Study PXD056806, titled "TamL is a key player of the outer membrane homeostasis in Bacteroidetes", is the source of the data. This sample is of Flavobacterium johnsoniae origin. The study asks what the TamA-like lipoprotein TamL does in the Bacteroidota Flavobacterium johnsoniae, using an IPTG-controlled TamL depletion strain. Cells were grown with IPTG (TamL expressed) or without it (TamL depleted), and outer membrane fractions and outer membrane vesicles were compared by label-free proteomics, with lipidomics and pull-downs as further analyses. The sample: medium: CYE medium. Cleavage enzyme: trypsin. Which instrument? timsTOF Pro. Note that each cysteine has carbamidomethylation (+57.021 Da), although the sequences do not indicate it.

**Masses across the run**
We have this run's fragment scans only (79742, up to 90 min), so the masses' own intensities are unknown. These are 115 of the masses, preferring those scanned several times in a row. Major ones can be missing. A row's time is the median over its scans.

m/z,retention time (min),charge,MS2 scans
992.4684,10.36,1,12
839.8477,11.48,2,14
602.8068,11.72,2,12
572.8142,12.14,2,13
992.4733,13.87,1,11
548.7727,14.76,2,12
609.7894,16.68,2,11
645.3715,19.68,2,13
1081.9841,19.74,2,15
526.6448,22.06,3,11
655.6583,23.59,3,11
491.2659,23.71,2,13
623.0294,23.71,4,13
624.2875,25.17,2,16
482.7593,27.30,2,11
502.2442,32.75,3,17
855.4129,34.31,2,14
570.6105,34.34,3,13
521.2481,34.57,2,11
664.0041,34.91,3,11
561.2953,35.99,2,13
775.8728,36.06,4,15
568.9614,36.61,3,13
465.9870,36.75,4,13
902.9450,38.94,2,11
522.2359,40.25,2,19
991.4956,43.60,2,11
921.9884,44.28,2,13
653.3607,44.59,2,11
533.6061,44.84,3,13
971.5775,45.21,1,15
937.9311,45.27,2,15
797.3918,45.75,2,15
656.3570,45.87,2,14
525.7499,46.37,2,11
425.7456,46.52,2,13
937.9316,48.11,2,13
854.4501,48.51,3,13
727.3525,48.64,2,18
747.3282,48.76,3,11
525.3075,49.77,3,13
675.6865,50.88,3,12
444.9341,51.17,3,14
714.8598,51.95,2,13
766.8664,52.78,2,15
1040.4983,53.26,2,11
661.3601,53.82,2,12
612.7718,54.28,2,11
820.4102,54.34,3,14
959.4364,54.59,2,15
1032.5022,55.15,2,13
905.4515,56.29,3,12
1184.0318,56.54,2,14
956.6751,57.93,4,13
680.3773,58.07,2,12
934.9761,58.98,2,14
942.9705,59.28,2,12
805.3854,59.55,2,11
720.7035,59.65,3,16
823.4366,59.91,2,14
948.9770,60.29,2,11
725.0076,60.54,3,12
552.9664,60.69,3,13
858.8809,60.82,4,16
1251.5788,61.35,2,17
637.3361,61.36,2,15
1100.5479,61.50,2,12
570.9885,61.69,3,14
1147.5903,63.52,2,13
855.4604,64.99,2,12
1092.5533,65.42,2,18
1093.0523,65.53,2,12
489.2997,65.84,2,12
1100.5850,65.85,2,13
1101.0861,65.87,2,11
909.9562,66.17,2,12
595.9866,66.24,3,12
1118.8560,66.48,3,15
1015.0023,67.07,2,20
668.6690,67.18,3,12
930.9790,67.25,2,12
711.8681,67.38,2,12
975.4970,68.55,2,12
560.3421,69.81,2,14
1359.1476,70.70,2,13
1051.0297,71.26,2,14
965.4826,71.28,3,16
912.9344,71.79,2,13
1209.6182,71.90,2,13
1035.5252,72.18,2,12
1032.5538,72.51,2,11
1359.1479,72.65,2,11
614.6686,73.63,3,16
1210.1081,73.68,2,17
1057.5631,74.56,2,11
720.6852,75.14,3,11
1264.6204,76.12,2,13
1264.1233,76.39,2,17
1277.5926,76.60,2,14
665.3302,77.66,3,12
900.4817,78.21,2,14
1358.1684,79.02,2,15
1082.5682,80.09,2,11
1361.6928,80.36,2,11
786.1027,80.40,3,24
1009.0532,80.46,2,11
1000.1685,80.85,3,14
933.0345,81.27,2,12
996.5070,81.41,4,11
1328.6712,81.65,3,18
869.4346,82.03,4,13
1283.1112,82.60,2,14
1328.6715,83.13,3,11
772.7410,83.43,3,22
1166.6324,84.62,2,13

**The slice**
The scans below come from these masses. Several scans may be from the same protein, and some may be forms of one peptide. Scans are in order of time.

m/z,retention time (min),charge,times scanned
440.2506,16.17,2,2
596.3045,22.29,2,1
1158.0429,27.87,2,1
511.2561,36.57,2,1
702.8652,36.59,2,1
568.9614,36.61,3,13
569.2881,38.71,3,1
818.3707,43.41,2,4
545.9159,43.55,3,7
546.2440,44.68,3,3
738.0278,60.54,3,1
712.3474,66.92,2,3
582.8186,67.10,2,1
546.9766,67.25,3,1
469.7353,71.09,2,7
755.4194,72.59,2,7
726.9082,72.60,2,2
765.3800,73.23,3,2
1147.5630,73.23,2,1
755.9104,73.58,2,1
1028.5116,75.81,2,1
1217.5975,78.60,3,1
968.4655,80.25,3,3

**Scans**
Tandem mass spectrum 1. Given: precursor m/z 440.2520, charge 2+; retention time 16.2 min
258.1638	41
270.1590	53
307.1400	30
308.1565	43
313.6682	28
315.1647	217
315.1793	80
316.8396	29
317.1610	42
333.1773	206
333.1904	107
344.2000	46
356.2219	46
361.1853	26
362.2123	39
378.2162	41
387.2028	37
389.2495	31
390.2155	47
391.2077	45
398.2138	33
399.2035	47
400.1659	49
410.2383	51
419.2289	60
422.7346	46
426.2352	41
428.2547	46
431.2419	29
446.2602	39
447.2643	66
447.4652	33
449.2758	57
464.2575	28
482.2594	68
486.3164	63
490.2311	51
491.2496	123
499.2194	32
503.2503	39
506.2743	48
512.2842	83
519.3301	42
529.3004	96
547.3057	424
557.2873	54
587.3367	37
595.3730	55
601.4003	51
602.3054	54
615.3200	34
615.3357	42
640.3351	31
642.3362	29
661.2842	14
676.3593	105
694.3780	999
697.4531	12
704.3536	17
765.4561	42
Matched peaks: 333.18 [y3]; 446.26 [y4]; 547.31 [y5]; 694.38 [y6]; 333.19 [b3]; 676.36 [b6]; 315.16 [y3-H2O]; 428.25 [y4-H2O]; 529.30 [y5-H2O]; 315.18 [b3-H2O]; 431.24 [prec-H2O 2+]; 491.25 [FTLE internal]
Matches:
- GKFTLEGK - 0.99
Protein: Aldose 1-epimerase (SAMN05444388_101827, A0A1M5HE80)

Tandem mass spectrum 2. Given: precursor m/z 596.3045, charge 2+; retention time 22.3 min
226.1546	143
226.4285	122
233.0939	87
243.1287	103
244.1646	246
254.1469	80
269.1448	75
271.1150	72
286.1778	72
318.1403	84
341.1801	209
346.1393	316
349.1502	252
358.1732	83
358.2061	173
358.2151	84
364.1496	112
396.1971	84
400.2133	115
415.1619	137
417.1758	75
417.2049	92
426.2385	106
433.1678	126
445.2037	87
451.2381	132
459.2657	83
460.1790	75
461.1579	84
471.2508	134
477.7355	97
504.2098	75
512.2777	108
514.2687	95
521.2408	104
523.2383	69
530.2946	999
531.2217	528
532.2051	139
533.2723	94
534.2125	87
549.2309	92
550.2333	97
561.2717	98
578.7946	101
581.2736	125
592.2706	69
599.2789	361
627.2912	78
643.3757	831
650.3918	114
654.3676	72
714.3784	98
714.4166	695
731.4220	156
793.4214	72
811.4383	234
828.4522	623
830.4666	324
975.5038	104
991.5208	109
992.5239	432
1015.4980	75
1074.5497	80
Matched peaks: 244.16 [y2]; 358.21 [y3]; 530.29 [y5]; 643.38 [y6]; 714.42 [y7]; 828.45 [y8]; 991.52 [y9]; 364.15 [b3]; 549.23 [b5]; 226.15 [y2-H2O]; 341.18 [y3-NH3]; 512.28 [y5-H2O]; 811.44 [y8-NH3]; 346.14 [b3-H2O]; 460.18 [b4-H2O]; 461.16 [b4-NH3]; 531.22 [b5-H2O]; 532.21 [b5-NH3]; 286.18 [IAT internal]; 349.15 [AYN internal]
Matches:
- EAYNAIATNPK - 0.99
Protein: Phosphatidylglycerol--prolipoprotein diacylglyceryl transferase (lgt, A0A1M7C0U2)

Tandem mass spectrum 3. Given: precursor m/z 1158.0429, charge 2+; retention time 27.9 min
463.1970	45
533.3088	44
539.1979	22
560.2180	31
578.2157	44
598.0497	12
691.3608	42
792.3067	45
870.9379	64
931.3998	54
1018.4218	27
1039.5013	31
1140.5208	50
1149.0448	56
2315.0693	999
Matched peaks: 533.31 [y5]; 691.36 [y7]; 463.20 [b4]; 578.22 [b5]; 931.40 [b9]; 1018.42 [b10]; 560.22 [b5-H2O]; 1149.04 [prec-H2O 2+]; 2315.07 [prec]
Matches:
- NSFNDQPAGSTTTTTTASGTTVR - 0.90
Protein: Porin (Fjoh_1779, A5FJ03)

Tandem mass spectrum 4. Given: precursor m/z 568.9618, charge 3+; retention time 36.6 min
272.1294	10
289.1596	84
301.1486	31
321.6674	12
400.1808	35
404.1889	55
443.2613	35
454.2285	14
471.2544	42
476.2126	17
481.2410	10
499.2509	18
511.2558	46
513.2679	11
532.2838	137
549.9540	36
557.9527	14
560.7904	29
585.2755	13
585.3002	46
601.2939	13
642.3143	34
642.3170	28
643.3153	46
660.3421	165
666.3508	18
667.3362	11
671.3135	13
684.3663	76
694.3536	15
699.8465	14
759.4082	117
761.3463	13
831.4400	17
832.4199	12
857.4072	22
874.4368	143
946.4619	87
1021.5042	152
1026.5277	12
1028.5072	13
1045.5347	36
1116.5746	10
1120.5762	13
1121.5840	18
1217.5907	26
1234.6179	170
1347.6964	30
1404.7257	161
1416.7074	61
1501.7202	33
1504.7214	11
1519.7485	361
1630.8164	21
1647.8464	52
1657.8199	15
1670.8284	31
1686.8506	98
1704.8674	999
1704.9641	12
Matched peaks: 289.16 [y2]; 404.19 [y3]; 532.28 [y4]; 660.34 [y5]; 759.41 [y6]; 874.44 [y7]; 1021.50 [y8]; 511.26 [y8 2+]; 1120.58 [y9]; 560.79 [y9 2+]; 1234.62 [y10]; 1347.70 [y11]; 1404.73 [y12]; 1519.75 [y13]; 1647.85 [y14]; 549.95 [y14 3+]; 301.15 [b3]; 471.25 [b5]; 585.30 [b6]; 684.37 [b7]; 831.44 [b8]; 946.46 [b9]; 1045.53 [b10]; 1416.71 [b13]; 643.32 [y5-NH3]; 321.67 [y5-H2O 2+]; 857.41 [y7-NH3]; 1217.59 [y10-NH3]; 694.35 [y12-NH3 2+]; 1501.72 [y13-H2O]; 1630.82 [y14-NH3]; 454.23 [b5-NH3]; 666.35 [b7-H2O]; 667.34 [b7-NH3]; 1028.51 [b10-NH3]; 699.85 [b13-H2O 2+]; 443.26 [a5]; 1704.87 [prec]; 400.18 [DGIN internal]; 476.21 [NVFD internal]
Matches:
- GKDGINVFDVQKDNR - 0.99
Protein: Porin (Fjoh_1779, A5FJ03)

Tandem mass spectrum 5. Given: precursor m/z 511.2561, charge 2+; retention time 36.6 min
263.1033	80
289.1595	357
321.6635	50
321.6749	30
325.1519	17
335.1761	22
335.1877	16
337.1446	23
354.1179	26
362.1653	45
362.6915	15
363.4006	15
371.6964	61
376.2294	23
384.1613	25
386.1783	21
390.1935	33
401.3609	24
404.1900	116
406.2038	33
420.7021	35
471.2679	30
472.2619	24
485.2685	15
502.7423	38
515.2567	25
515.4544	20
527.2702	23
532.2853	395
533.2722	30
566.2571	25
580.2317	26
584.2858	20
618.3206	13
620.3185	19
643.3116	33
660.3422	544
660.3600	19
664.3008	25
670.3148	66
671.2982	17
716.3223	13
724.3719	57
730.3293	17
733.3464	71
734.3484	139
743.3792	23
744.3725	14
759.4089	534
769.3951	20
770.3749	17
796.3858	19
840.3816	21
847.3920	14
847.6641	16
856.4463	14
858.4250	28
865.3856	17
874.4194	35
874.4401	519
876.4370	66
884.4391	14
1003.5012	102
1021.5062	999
Relative to scan 4, the neutral mass is about 683.37 Da lighter. Shared peaks include scan 4's y2, y3, y4, y5, y6 and y7. Shifted by that mass: that scan's b9 to 263.10 (b2 here), b10 to 362.17 (b3 here), b13 to 733.35 (b6 here).
Matched peaks: 289.16 [y2]; 404.19 [y3]; 532.29 [y4]; 660.34 [y5]; 759.41 [y6]; 874.44 [y7]; 263.10 [b2]; 362.17 [b3]; 618.32 [b5]; 733.35 [b6]; 847.39 [b7]; 386.18 [y3-H2O]; 515.26 [y4-NH3]; 643.31 [y5-NH3]; 321.67 [y5-H2O 2+]; 371.70 [y6-NH3 2+]; 716.32 [b6-NH3]; 502.74 [prec-NH3 2+]; 1021.51 [prec]
Matches:
- FDVQKDNR - 0.99
Protein: Porin (Fjoh_1779, A5FJ03)

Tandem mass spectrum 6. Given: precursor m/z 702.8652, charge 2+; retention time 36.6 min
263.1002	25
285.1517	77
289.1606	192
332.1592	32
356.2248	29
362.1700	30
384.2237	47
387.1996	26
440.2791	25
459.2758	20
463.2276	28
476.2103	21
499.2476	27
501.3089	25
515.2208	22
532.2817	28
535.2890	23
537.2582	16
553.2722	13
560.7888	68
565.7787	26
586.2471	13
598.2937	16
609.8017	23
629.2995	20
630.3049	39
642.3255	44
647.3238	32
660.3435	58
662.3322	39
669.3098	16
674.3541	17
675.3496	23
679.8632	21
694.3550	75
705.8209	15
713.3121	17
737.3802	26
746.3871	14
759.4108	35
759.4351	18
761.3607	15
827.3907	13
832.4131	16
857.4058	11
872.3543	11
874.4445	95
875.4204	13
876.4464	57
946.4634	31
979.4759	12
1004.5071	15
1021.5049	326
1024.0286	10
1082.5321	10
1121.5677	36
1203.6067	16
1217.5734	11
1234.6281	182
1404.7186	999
Against scan 4, the neutral mass is about 300.15 Da lighter. Shared peaks include that scan's y2, y4, y5, y6, y7, y8, y9 2+ and y10. Shifted by that mass: scan 4's b6 to 285.15 (b3 here), b7 to 384.22 (b4 here).
Matched peaks: 289.16 [y2]; 532.28 [y4]; 660.34 [y5]; 759.41 [y6]; 874.44 [y7]; 1021.50 [y8]; 560.79 [y9 2+]; 1234.63 [y10]; 674.35 [y11 2+]; 285.15 [b3]; 384.22 [b4]; 642.33 [y5-H2O]; 857.41 [y7-NH3]; 1217.57 [y10-NH3]; 629.30 [b6-NH3]; 694.36 [prec-NH3 2+]; 1404.72 [prec]; 362.17 [VFD internal]; 476.21 [NVFD internal]
Matches:
- GINVFDVQKDNR - 0.99
Protein: Porin (Fjoh_1779, A5FJ03)

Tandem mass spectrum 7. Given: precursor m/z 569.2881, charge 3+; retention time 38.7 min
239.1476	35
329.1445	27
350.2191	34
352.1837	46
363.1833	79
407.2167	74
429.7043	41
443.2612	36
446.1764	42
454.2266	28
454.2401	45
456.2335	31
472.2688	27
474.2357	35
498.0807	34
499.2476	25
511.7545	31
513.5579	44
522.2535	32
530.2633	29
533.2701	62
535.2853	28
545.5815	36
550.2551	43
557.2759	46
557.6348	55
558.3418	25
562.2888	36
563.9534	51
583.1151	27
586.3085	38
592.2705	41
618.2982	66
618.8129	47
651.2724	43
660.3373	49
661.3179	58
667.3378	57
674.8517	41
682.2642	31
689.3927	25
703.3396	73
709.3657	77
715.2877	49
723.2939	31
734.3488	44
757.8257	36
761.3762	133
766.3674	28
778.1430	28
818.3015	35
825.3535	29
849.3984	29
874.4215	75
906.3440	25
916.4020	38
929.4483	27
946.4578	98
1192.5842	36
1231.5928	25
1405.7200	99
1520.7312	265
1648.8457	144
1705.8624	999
Relative to scan 4, the neutral mass is about 0.98 Da heavier. Recurring here: scan 4's b9. Shifted by that mass, divided by the ion's charge: scan 4's y4 to 533.27, y5 to 661.32, y8 2+ to 511.75, y12 to 1405.72, y13 to 1520.73.
Matched peaks: 533.27 [y4]; 661.32 [y5]; 511.75 [y8 2+]; 618.30 [y10 2+]; 674.85 [y11 2+]; 1405.72 [y12]; 1520.73 [y13]; 1648.85 [y14]; 946.46 [b9]; 766.37 [b14 2+]; 429.70 [y7-NH3 2+]; 454.23 [b5-NH3]; 667.34 [b7-NH3]; 407.22 [b8-H2O 2+]; 929.45 [b9-NH3]; 1705.86 [prec]
Matches:
- GKDGINVFDVQKDN(+0.98)R - 0.95
Protein: Porin (Fjoh_1779, A5FJ03)

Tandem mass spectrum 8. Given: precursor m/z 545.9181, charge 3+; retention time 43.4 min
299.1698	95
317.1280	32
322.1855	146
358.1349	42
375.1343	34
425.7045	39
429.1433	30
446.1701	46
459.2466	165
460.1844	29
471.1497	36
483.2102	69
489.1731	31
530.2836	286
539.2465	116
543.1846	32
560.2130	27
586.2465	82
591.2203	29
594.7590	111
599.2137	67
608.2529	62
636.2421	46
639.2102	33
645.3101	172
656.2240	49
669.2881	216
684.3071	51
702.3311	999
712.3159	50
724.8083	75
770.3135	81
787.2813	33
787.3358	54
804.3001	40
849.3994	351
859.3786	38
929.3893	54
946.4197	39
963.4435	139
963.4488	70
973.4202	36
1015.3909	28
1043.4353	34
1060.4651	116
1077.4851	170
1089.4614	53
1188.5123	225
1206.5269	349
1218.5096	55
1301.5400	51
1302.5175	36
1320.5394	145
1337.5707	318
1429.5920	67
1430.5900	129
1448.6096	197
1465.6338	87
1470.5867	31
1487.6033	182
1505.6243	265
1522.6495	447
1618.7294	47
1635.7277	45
Matched peaks: 322.19 [y2]; 459.25 [y3]; 530.28 [y4]; 645.31 [y5]; 702.33 [y6]; 849.40 [y7]; 963.44 [y8]; 1077.49 [y9]; 539.25 [y9 2+]; 1206.53 [y10]; 1337.57 [y11]; 669.29 [y11 2+]; 1465.63 [y12]; 1522.65 [y13]; 299.17 [b3]; 787.34 [b7]; 946.42 [y8-NH3]; 1060.47 [y9-NH3]; 1188.51 [y10-H2O]; 594.76 [y10-H2O 2+]; 1320.54 [y11-NH3]; 1448.61 [y12-NH3]; 724.81 [y12-NH3 2+]; 1505.62 [y13-NH3]; 770.31 [b7-NH3]; 973.42 [b9-H2O]; 1635.73 [prec]; 317.13 [GQM internal]; 358.13 [ENN internal]; 375.13 [MEN internal]; 446.17 [GQME internal]; 489.17 [MENN internal]
Matches:
- IGQMENNFGDAHFR - 0.99
Protein: Porin (Fjoh_1779, A5FJ03)

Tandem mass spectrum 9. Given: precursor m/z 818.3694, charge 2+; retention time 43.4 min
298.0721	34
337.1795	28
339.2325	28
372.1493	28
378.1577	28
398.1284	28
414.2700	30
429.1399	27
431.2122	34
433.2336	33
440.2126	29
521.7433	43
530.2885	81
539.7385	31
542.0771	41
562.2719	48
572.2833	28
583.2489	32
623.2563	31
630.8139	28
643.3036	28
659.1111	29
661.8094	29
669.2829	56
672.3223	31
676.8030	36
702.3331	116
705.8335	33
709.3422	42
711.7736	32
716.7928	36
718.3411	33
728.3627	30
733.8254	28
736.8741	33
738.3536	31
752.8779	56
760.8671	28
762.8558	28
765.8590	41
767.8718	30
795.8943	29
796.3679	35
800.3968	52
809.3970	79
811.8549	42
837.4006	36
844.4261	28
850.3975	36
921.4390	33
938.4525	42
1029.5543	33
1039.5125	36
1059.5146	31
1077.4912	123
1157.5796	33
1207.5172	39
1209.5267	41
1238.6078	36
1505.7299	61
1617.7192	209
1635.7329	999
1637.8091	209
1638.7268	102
Same neutral mass as scan 8, in a different charge state and at about the same time. Recurring here: scan 8's y4, y6, y9 and y11 2+.
Matched peaks: 530.29 [y4]; 702.33 [y6]; 1077.49 [y9]; 669.28 [y11 2+]; 1635.73 [prec]
Matches:
- IGQMENNFGDAHFR - 0.90
Protein: Porin (Fjoh_1779, A5FJ03)

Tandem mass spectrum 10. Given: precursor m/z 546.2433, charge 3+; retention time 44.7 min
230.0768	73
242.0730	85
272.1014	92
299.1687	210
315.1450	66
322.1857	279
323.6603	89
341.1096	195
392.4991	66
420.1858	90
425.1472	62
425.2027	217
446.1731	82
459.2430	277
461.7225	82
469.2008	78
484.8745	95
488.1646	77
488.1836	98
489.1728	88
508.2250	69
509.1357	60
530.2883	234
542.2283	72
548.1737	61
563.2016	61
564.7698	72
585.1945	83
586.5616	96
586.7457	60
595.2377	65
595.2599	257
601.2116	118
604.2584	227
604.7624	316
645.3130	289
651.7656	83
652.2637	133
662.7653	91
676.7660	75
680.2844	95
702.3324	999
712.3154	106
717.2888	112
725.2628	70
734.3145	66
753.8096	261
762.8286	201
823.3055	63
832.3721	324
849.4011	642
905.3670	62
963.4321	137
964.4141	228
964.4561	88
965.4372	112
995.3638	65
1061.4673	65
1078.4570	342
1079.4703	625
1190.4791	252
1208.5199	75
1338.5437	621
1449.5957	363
Compared with scan 8, the neutral mass is about 0.98 Da heavier. The peaks in common include scan 8's b3, y2, y3, y4, y5, y6 and y7. Moved by the same mass: that scan's y8 to 964.41, y9 to 1078.46, y11 to 1338.54.
Matched peaks: 322.19 [y2]; 459.24 [y3]; 530.29 [y4]; 645.31 [y5]; 702.33 [y6]; 849.40 [y7]; 425.20 [y7 2+]; 964.41 [y8]; 1078.46 [y9]; 604.26 [y10 2+]; 1338.54 [y11]; 299.17 [b3]; 832.37 [y7-NH3]; 1190.48 [y10-NH3]; 595.26 [y10-H2O 2+]; 1449.60 [y12-NH3]; 753.81 [y13-NH3 2+]; 542.23 [b5-NH3]; 230.08 [NN(+0.98) internal]; 604.76 [y10 2+ M+1]
Matches:
- IGQMENN(+0.98)FGDAHFR - 0.85
- IGQMEN(+0.98)NFGDAHFR - 0.15
Protein: Porin (Fjoh_1779, A5FJ03)

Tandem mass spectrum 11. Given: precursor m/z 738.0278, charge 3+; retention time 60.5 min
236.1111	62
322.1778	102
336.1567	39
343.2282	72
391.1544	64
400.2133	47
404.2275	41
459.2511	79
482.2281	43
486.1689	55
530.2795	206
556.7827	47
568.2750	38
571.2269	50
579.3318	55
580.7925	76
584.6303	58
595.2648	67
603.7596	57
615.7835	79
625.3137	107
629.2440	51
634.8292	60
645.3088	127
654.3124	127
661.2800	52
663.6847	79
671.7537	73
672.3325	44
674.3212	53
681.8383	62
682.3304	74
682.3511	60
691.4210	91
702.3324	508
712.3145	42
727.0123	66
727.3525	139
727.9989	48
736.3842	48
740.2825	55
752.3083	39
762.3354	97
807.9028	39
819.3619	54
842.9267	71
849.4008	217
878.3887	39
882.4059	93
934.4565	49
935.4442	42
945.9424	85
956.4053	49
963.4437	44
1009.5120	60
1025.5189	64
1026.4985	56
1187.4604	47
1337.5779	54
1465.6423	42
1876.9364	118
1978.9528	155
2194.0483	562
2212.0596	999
Compared with scan 8, this peptide measures about 576.33 Da heavier. Recurring here: that scan's y3, y4, y5, y6, y7, y8, y11 and y12.
Matched peaks: 459.25 [y3]; 530.28 [y4]; 645.31 [y5]; 702.33 [y6]; 849.40 [y7]; 963.44 [y8]; 482.23 [y8 2+]; 603.76 [y10 2+]; 1337.58 [y11]; 1465.64 [y12]; 882.41 [y15 2+]; 1876.94 [y16]; 336.16 [b3]; 625.31 [b11 2+]; 682.33 [b12 2+]; 945.94 [b17 2+]; 595.26 [y10-NH3 2+]; 2212.06 [prec]
Matches:
- YATIKIGQMENNFGDAHFR - 0.99
Protein: Porin (Fjoh_1779, A5FJ03)

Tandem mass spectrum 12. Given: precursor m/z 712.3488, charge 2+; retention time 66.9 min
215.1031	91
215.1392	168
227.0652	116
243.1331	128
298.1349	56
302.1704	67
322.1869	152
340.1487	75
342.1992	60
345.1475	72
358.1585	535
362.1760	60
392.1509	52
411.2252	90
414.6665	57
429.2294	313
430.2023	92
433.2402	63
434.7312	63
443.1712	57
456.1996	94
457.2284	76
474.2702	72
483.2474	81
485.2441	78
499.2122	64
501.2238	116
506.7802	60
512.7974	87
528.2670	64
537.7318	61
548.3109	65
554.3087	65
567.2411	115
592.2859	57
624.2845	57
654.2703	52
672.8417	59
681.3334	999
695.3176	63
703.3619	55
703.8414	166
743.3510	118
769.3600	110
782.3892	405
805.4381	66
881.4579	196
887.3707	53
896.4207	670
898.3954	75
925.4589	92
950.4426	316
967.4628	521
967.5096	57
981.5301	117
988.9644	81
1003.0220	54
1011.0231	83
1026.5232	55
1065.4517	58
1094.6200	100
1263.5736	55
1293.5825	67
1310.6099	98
Matched peaks: 322.19 [y2]; 681.33 [y5]; 782.39 [y6]; 896.42 [y7]; 967.46 [y8]; 1310.61 [y11]; 243.13 [b2]; 358.16 [b3]; 457.23 [b4]; 528.27 [b5]; 743.35 [b7]; 950.44 [y8-NH3]; 1293.58 [y11-NH3]; 340.15 [b3-H2O]; 215.14 [a2]; 703.84 [prec-NH3 2+]; 215.10 [DV internal]
Matches:
- LEDVANTPFDFR - 0.99
Protein: Aldose 1-epimerase (SAMN05444388_101827, A0A1M5HE80)

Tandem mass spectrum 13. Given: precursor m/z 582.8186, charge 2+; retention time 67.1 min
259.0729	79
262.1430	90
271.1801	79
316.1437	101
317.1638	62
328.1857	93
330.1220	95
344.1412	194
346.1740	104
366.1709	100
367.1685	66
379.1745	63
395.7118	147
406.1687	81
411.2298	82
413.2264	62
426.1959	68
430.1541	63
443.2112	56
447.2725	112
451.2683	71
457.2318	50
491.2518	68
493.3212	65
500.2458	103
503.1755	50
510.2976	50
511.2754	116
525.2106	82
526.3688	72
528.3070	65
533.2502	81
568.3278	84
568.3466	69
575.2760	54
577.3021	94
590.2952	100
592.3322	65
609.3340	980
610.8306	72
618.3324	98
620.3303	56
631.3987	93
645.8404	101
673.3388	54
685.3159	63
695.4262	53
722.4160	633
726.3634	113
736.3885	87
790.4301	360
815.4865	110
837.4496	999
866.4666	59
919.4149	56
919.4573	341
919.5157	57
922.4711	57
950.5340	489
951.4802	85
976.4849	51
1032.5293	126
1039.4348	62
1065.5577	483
Matched peaks: 609.33 [y5]; 722.42 [y6]; 837.45 [y7]; 950.53 [y8]; 1065.56 [y9]; 328.19 [b3]; 443.21 [b4]; 457.23 [N(+0.98)LDI internal]
Matches:
- VN(+0.98)LDIYLASR - 0.99
Protein: Porin (Fjoh_1779, A5FJ03)

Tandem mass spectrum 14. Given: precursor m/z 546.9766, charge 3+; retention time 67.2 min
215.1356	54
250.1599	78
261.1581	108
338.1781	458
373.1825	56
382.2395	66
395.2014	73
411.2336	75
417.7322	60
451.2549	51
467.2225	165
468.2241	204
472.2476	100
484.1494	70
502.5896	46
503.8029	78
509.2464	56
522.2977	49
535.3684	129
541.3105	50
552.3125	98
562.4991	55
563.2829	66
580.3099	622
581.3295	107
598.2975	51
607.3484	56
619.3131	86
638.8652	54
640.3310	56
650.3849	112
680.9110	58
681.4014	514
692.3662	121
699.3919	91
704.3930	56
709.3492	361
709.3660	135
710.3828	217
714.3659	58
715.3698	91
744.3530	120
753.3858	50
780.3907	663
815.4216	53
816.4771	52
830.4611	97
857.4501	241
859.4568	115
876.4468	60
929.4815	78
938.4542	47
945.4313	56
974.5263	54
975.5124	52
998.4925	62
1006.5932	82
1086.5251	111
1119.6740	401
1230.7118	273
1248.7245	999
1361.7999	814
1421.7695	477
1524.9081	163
Matched peaks: 535.37 [y4]; 650.38 [y5]; 382.24 [y6 2+]; 1006.59 [y8]; 503.80 [y8 2+]; 1119.67 [y9]; 1248.72 [y10]; 1361.80 [y11]; 681.40 [y11 2+]; 876.45 [b8]; 1230.71 [y10-H2O]; 373.18 [b4-H2O]; 1086.53 [b10-H2O]
Matches:
- GGYLQ(+0.98)IDKLDFIKK - 0.95
Protein: Porin (Fjoh_1779, A5FJ03)

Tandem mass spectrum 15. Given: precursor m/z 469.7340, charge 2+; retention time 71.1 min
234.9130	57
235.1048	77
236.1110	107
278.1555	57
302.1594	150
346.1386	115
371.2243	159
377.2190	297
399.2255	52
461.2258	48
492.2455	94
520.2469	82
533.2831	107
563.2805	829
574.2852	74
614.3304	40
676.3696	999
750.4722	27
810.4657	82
Matched peaks: 278.16 [y2]; 377.22 [y3]; 492.25 [y4]; 563.28 [y5]; 676.37 [y6]; 235.10 [a2]; 461.23 [prec-NH3 2+]; 346.14 [DVM internal]
Matches:
- DFLADVMK - 0.99
Protein: Porin (Fjoh_1779, A5FJ03)

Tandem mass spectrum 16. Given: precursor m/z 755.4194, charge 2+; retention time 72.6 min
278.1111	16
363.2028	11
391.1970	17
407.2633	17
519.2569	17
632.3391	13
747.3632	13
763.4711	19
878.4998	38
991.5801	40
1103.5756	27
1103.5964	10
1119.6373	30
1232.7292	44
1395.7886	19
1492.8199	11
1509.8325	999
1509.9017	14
Compared with scan 14, this peptide measures about 129.08 Da lighter. Shifted by that mass: that scan's b8 to 747.36 (b7 here), y10 to 1119.64 (y9 here), y11 to 1232.73 (y10 here).
Matched peaks: 407.26 [y3]; 763.47 [y6]; 878.50 [y7]; 991.58 [y8]; 1119.64 [y9]; 1232.73 [y10]; 1395.79 [y11]; 278.11 [b3]; 391.20 [b4]; 519.26 [b5]; 632.34 [b6]; 747.36 [b7]; 1103.58 [b10]; 363.20 [a4]; 1509.83 [prec]
Matches:
- GGYLQIDKLDFIK - 0.99
Protein: Porin (Fjoh_1779, A5FJ03)

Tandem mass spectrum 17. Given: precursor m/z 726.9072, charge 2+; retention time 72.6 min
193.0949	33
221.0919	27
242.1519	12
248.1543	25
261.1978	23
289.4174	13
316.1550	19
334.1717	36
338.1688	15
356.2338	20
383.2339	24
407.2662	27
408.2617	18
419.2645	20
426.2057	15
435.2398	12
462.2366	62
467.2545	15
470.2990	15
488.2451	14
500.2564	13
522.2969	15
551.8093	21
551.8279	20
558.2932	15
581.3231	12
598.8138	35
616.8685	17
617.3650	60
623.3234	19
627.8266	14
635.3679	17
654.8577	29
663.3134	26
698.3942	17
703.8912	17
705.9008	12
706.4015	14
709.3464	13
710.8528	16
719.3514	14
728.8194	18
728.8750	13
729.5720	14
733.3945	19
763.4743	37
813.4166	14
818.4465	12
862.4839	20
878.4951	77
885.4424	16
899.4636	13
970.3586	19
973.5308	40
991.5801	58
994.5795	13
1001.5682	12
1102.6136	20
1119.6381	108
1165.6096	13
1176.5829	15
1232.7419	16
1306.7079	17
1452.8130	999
Relative to scan 16, this peptide measures about 57.02 Da lighter. Recurring here: scan 16's y3, y6, y7, y8, y9 and y10. Shifted by that mass: scan 16's b3 to 221.09 (b2 here), b4 to 334.17 (b3 here), b5 to 462.24 (b4 here).
Matched peaks: 407.27 [y3]; 522.30 [y4]; 635.37 [y5]; 763.47 [y6]; 878.50 [y7]; 991.58 [y8]; 1119.64 [y9]; 1232.74 [y10]; 616.87 [y10 2+]; 698.39 [y11 2+]; 221.09 [b2]; 334.17 [b3]; 462.24 [b4]; 818.45 [b7]; 1306.71 [b11]; 617.37 [y5-H2O]; 1102.61 [y9-NH3]; 551.81 [y9-NH3 2+]; 558.29 [b5-NH3]; 1176.58 [b10-NH3]; 193.09 [a2]; 1452.81 [prec]; 470.30 [IDKL internal]
Matches:
- GYLQIDKLDFIK - 0.99
Protein: Porin (Fjoh_1779, A5FJ03)

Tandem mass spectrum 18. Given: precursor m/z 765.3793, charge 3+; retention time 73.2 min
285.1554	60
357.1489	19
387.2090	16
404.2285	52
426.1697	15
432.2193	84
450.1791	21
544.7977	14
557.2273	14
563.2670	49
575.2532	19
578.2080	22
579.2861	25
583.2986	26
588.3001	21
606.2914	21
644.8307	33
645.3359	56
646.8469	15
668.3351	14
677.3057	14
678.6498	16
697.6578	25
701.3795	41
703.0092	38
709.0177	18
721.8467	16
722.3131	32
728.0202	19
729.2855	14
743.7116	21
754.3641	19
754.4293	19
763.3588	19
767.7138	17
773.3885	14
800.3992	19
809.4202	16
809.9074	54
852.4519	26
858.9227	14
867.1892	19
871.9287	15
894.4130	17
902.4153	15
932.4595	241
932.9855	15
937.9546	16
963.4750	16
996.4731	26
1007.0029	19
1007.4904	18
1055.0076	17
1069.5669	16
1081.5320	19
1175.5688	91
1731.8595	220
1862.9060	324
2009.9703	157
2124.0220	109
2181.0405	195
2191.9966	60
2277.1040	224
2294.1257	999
Matched peaks: 852.45 [y8]; 1175.57 [y11]; 588.30 [y11 2+]; 644.83 [y12 2+]; 701.38 [y13 2+]; 809.42 [y15 2+]; 1731.86 [y16]; 1862.91 [y17]; 2009.97 [y18]; 2124.02 [y19]; 2181.04 [y20]; 285.16 [b3]; 432.22 [b4]; 563.27 [b5]; 677.31 [b6]; 721.85 [b13 2+]; 963.48 [y9-H2O]; 579.29 [y11-H2O 2+]; 800.40 [y15-H2O 2+]; 996.47 [y18-H2O 2+]; 763.36 [b14-H2O 2+]; 404.23 [a4]; 2294.13 [prec]; 450.18 [GNFM internal]
Matches:
- LGNFMNSEIIGHETTSAFGIR - 0.99
Protein: Phosphatidylglycerol--prolipoprotein diacylglyceryl transferase (lgt, A0A1M7C0U2)

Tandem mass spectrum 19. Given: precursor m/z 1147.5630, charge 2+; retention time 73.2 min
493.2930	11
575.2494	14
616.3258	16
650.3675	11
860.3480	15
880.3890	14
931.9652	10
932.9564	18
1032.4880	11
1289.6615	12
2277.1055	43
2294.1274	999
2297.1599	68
Matched peaks: 650.37 [y6]; 931.97 [y17 2+]; 2294.13 [prec]
Matches:
- LGNFMNSEIIGHETTSAFGIR - 0.60
Protein: Phosphatidylglycerol--prolipoprotein diacylglyceryl transferase (lgt, A0A1M7C0U2), if the peptide is right

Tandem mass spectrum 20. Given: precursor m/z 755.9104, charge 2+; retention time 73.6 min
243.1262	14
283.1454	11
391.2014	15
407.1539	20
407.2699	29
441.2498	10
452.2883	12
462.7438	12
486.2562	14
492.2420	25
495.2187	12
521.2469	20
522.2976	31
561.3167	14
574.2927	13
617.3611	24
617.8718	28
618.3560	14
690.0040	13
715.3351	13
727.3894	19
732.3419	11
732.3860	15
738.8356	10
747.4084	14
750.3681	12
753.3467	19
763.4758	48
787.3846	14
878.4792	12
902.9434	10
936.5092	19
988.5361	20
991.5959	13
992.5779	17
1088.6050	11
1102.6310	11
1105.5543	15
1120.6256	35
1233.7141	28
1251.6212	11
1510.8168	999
Compared with scan 16, the neutral mass is about 0.98 Da heavier. Recurring here: that scan's b4, y3, y6 and y8. Moved by the same mass: that scan's y9 to 1120.63, y10 to 1233.71.
Matched peaks: 407.27 [y3]; 522.30 [y4]; 763.48 [y6]; 991.60 [y8]; 1120.63 [y9]; 1233.71 [y10]; 617.36 [y10 2+]; 727.39 [y12 2+]; 391.20 [b4]; 1251.62 [b11]; 618.36 [y5-NH3]; 1102.63 [y9-H2O]; 486.26 [b9-H2O 2+]; 747.41 [prec-NH3 2+]; 1510.82 [prec]
Matches:
- GGYLQ(+0.98)IDKLDFIK - 0.98
Protein: Porin (Fjoh_1779, A5FJ03)

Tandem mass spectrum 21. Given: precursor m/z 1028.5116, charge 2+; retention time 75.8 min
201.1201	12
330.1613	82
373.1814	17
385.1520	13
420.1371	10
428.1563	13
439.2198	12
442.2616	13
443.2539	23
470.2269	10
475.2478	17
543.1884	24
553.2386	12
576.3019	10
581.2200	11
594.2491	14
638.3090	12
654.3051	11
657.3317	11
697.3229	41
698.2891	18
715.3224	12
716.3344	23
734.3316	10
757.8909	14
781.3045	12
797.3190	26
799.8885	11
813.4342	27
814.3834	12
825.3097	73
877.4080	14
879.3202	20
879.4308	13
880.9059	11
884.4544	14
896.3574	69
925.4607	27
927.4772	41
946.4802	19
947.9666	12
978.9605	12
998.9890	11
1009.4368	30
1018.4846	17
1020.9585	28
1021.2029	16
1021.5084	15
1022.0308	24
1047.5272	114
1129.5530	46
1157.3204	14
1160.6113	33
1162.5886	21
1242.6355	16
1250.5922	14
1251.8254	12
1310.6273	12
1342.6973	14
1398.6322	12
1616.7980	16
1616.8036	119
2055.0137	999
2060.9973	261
Matched peaks: 439.22 [y3]; 638.31 [y5]; 925.46 [y8]; 1129.55 [y10]; 1242.64 [y11]; 715.32 [b7]; 814.38 [b8]; 927.48 [b9]; 697.32 [b7-H2O]; 698.29 [b7-NH3]
Matches:
- EGVSENVVIGFSSLAQYEK - 0.90
Protein: Aldose 1-epimerase (SAMN05444388_101827, A0A1M5HE80)

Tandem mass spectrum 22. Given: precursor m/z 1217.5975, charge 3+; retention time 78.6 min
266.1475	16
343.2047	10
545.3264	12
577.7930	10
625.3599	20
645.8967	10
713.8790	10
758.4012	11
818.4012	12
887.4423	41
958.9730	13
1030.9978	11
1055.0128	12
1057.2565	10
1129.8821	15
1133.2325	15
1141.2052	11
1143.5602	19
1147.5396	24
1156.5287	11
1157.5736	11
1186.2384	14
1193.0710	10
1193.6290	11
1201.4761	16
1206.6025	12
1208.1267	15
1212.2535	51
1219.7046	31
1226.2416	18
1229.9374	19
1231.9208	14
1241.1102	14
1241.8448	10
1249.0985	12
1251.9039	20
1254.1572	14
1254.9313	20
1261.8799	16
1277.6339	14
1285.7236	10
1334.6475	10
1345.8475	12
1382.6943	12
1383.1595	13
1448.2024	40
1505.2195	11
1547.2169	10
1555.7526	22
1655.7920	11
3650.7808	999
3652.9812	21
Matched peaks: 577.79 [y11 2+]; 1249.10 [y23 2+]; 1382.69 [y26 2+]; 758.40 [b7]; 887.44 [b8]; 625.36 [b6-H2O]; 3650.78 [prec]
Matches:
- VLEVTTDEPGIQFYSGNFLDGTLPTPNGGTFAHR - 0.60
Protein: Aldose 1-epimerase (SAMN05444388_101827, A0A1M5HE80), if the peptide is right

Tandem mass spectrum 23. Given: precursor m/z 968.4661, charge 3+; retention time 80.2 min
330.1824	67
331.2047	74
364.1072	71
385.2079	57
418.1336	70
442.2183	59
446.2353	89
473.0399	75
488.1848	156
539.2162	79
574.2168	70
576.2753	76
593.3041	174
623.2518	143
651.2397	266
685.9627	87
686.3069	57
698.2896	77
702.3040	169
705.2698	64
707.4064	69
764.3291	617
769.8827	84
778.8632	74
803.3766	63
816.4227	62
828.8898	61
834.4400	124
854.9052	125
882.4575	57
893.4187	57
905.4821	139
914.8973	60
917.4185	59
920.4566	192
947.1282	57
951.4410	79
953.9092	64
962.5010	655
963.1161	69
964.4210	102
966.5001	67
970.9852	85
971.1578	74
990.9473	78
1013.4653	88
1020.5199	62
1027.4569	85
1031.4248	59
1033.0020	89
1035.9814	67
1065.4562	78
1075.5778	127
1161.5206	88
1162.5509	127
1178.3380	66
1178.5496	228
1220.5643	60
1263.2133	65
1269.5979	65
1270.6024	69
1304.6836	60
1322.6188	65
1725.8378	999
Matched peaks: 331.20 [y3]; 446.24 [y4]; 593.30 [y5]; 834.44 [y7]; 905.48 [y8]; 962.50 [y9]; 1075.58 [y10]; 1725.84 [y16]; 964.42 [b8]; 1065.46 [b9]; 1178.55 [b10]; 576.28 [y5-NH3]; 816.42 [y7-H2O]; 854.91 [y16-NH3 2+]; 442.22 [b4-H2O]; 1161.52 [b10-NH3]; 947.13 [prec-CH4SO 3+]; 539.22 [DM(+15.99)YL internal]; 651.24 [PGADM(+15.99)Y internal]
Matches:
- LMNTENNFTLPGADM(+15.99)YLGAQLFDGVR - 0.90
Protein: Porin (Fjoh_1779, A5FJ03)

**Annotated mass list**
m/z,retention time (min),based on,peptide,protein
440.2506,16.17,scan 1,GKFTLEGK,Aldose 1-epimerase (A0A1M5HE80)
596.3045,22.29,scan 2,EAYNAIATNPK,lgt
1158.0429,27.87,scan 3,NSFNDQPAGSTTTTTTASGTTVR,Porin (A5FJ03)
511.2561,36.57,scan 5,FDVQKDNR,Porin (A5FJ03)
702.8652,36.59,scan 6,GINVFDVQKDNR,Porin (A5FJ03)
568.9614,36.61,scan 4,GKDGINVFDVQKDNR,Porin (A5FJ03)
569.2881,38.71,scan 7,GKDGINVFDVQKDN(+0.98)R,Porin (A5FJ03)
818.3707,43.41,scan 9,IGQMENNFGDAHFR,Porin (A5FJ03)
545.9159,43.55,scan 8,IGQMENNFGDAHFR,Porin (A5FJ03)
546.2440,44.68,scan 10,IGQMENN(+0.98)FGDAHFR (site uncertain),Porin (A5FJ03)
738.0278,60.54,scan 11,YATIKIGQMENNFGDAHFR,Porin (A5FJ03)
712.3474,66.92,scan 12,LEDVANTPFDFR,Aldose 1-epimerase (A0A1M5HE80)
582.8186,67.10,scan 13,VN(+0.98)LDIYLASR,Porin (A5FJ03)
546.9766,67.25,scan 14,GGYLQ(+0.98)IDKLDFIKK,Porin (A5FJ03)
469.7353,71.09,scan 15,DFLADVMK,Porin (A5FJ03)
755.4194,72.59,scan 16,GGYLQIDKLDFIK,Porin (A5FJ03)
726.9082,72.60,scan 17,GYLQIDKLDFIK,Porin (A5FJ03)
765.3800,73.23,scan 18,LGNFMNSEIIGHETTSAFGIR,lgt
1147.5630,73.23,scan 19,LGNFMNSEIIGHETTSAFGIR (uncertain),"lgt, if the peptide is right"
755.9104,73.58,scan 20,GGYLQ(+0.98)IDKLDFIK,Porin (A5FJ03)
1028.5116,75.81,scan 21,EGVSENVVIGFSSLAQYEK,Aldose 1-epimerase (A0A1M5HE80)
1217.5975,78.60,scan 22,VLEVTTDEPGIQFYSGNFLDGTLPTPNGGTFAHR (uncertain),"Aldose 1-epimerase (A0A1M5HE80), if the peptide is right"
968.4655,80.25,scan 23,LMNTENNFTLPGADM(+15.99)YLGAQLFDGVR,Porin (A5FJ03)

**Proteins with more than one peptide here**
- Scans 1, 12 and 21: 3 peptides of Aldose 1-epimerase (SAMN05444388_101827, A0A1M5HE80). These scans cover residues 87-105, 124-131 and 257-268 of its 392 residues. Scan 22 may belong here too.
- Scans 2 and 18: 2 peptides of Phosphatidylglycerol--prolipoprotein diacylglyceryl transferase (lgt, A0A1M7C0U2). These scans cover residues 152-172 and 194-204 of its 310 residues. Scan 19 may belong here too.
- Scans 3, 4, 5, 6, 7, 8, 9, 10, 11, 13, 14, 15, 16, 17, 20 and 23: 12 peptides of Porin (Fjoh_1779, A5FJ03). These scans cover residues 33-47, 68-90, 97-132 and 141-181 of its 483 residues.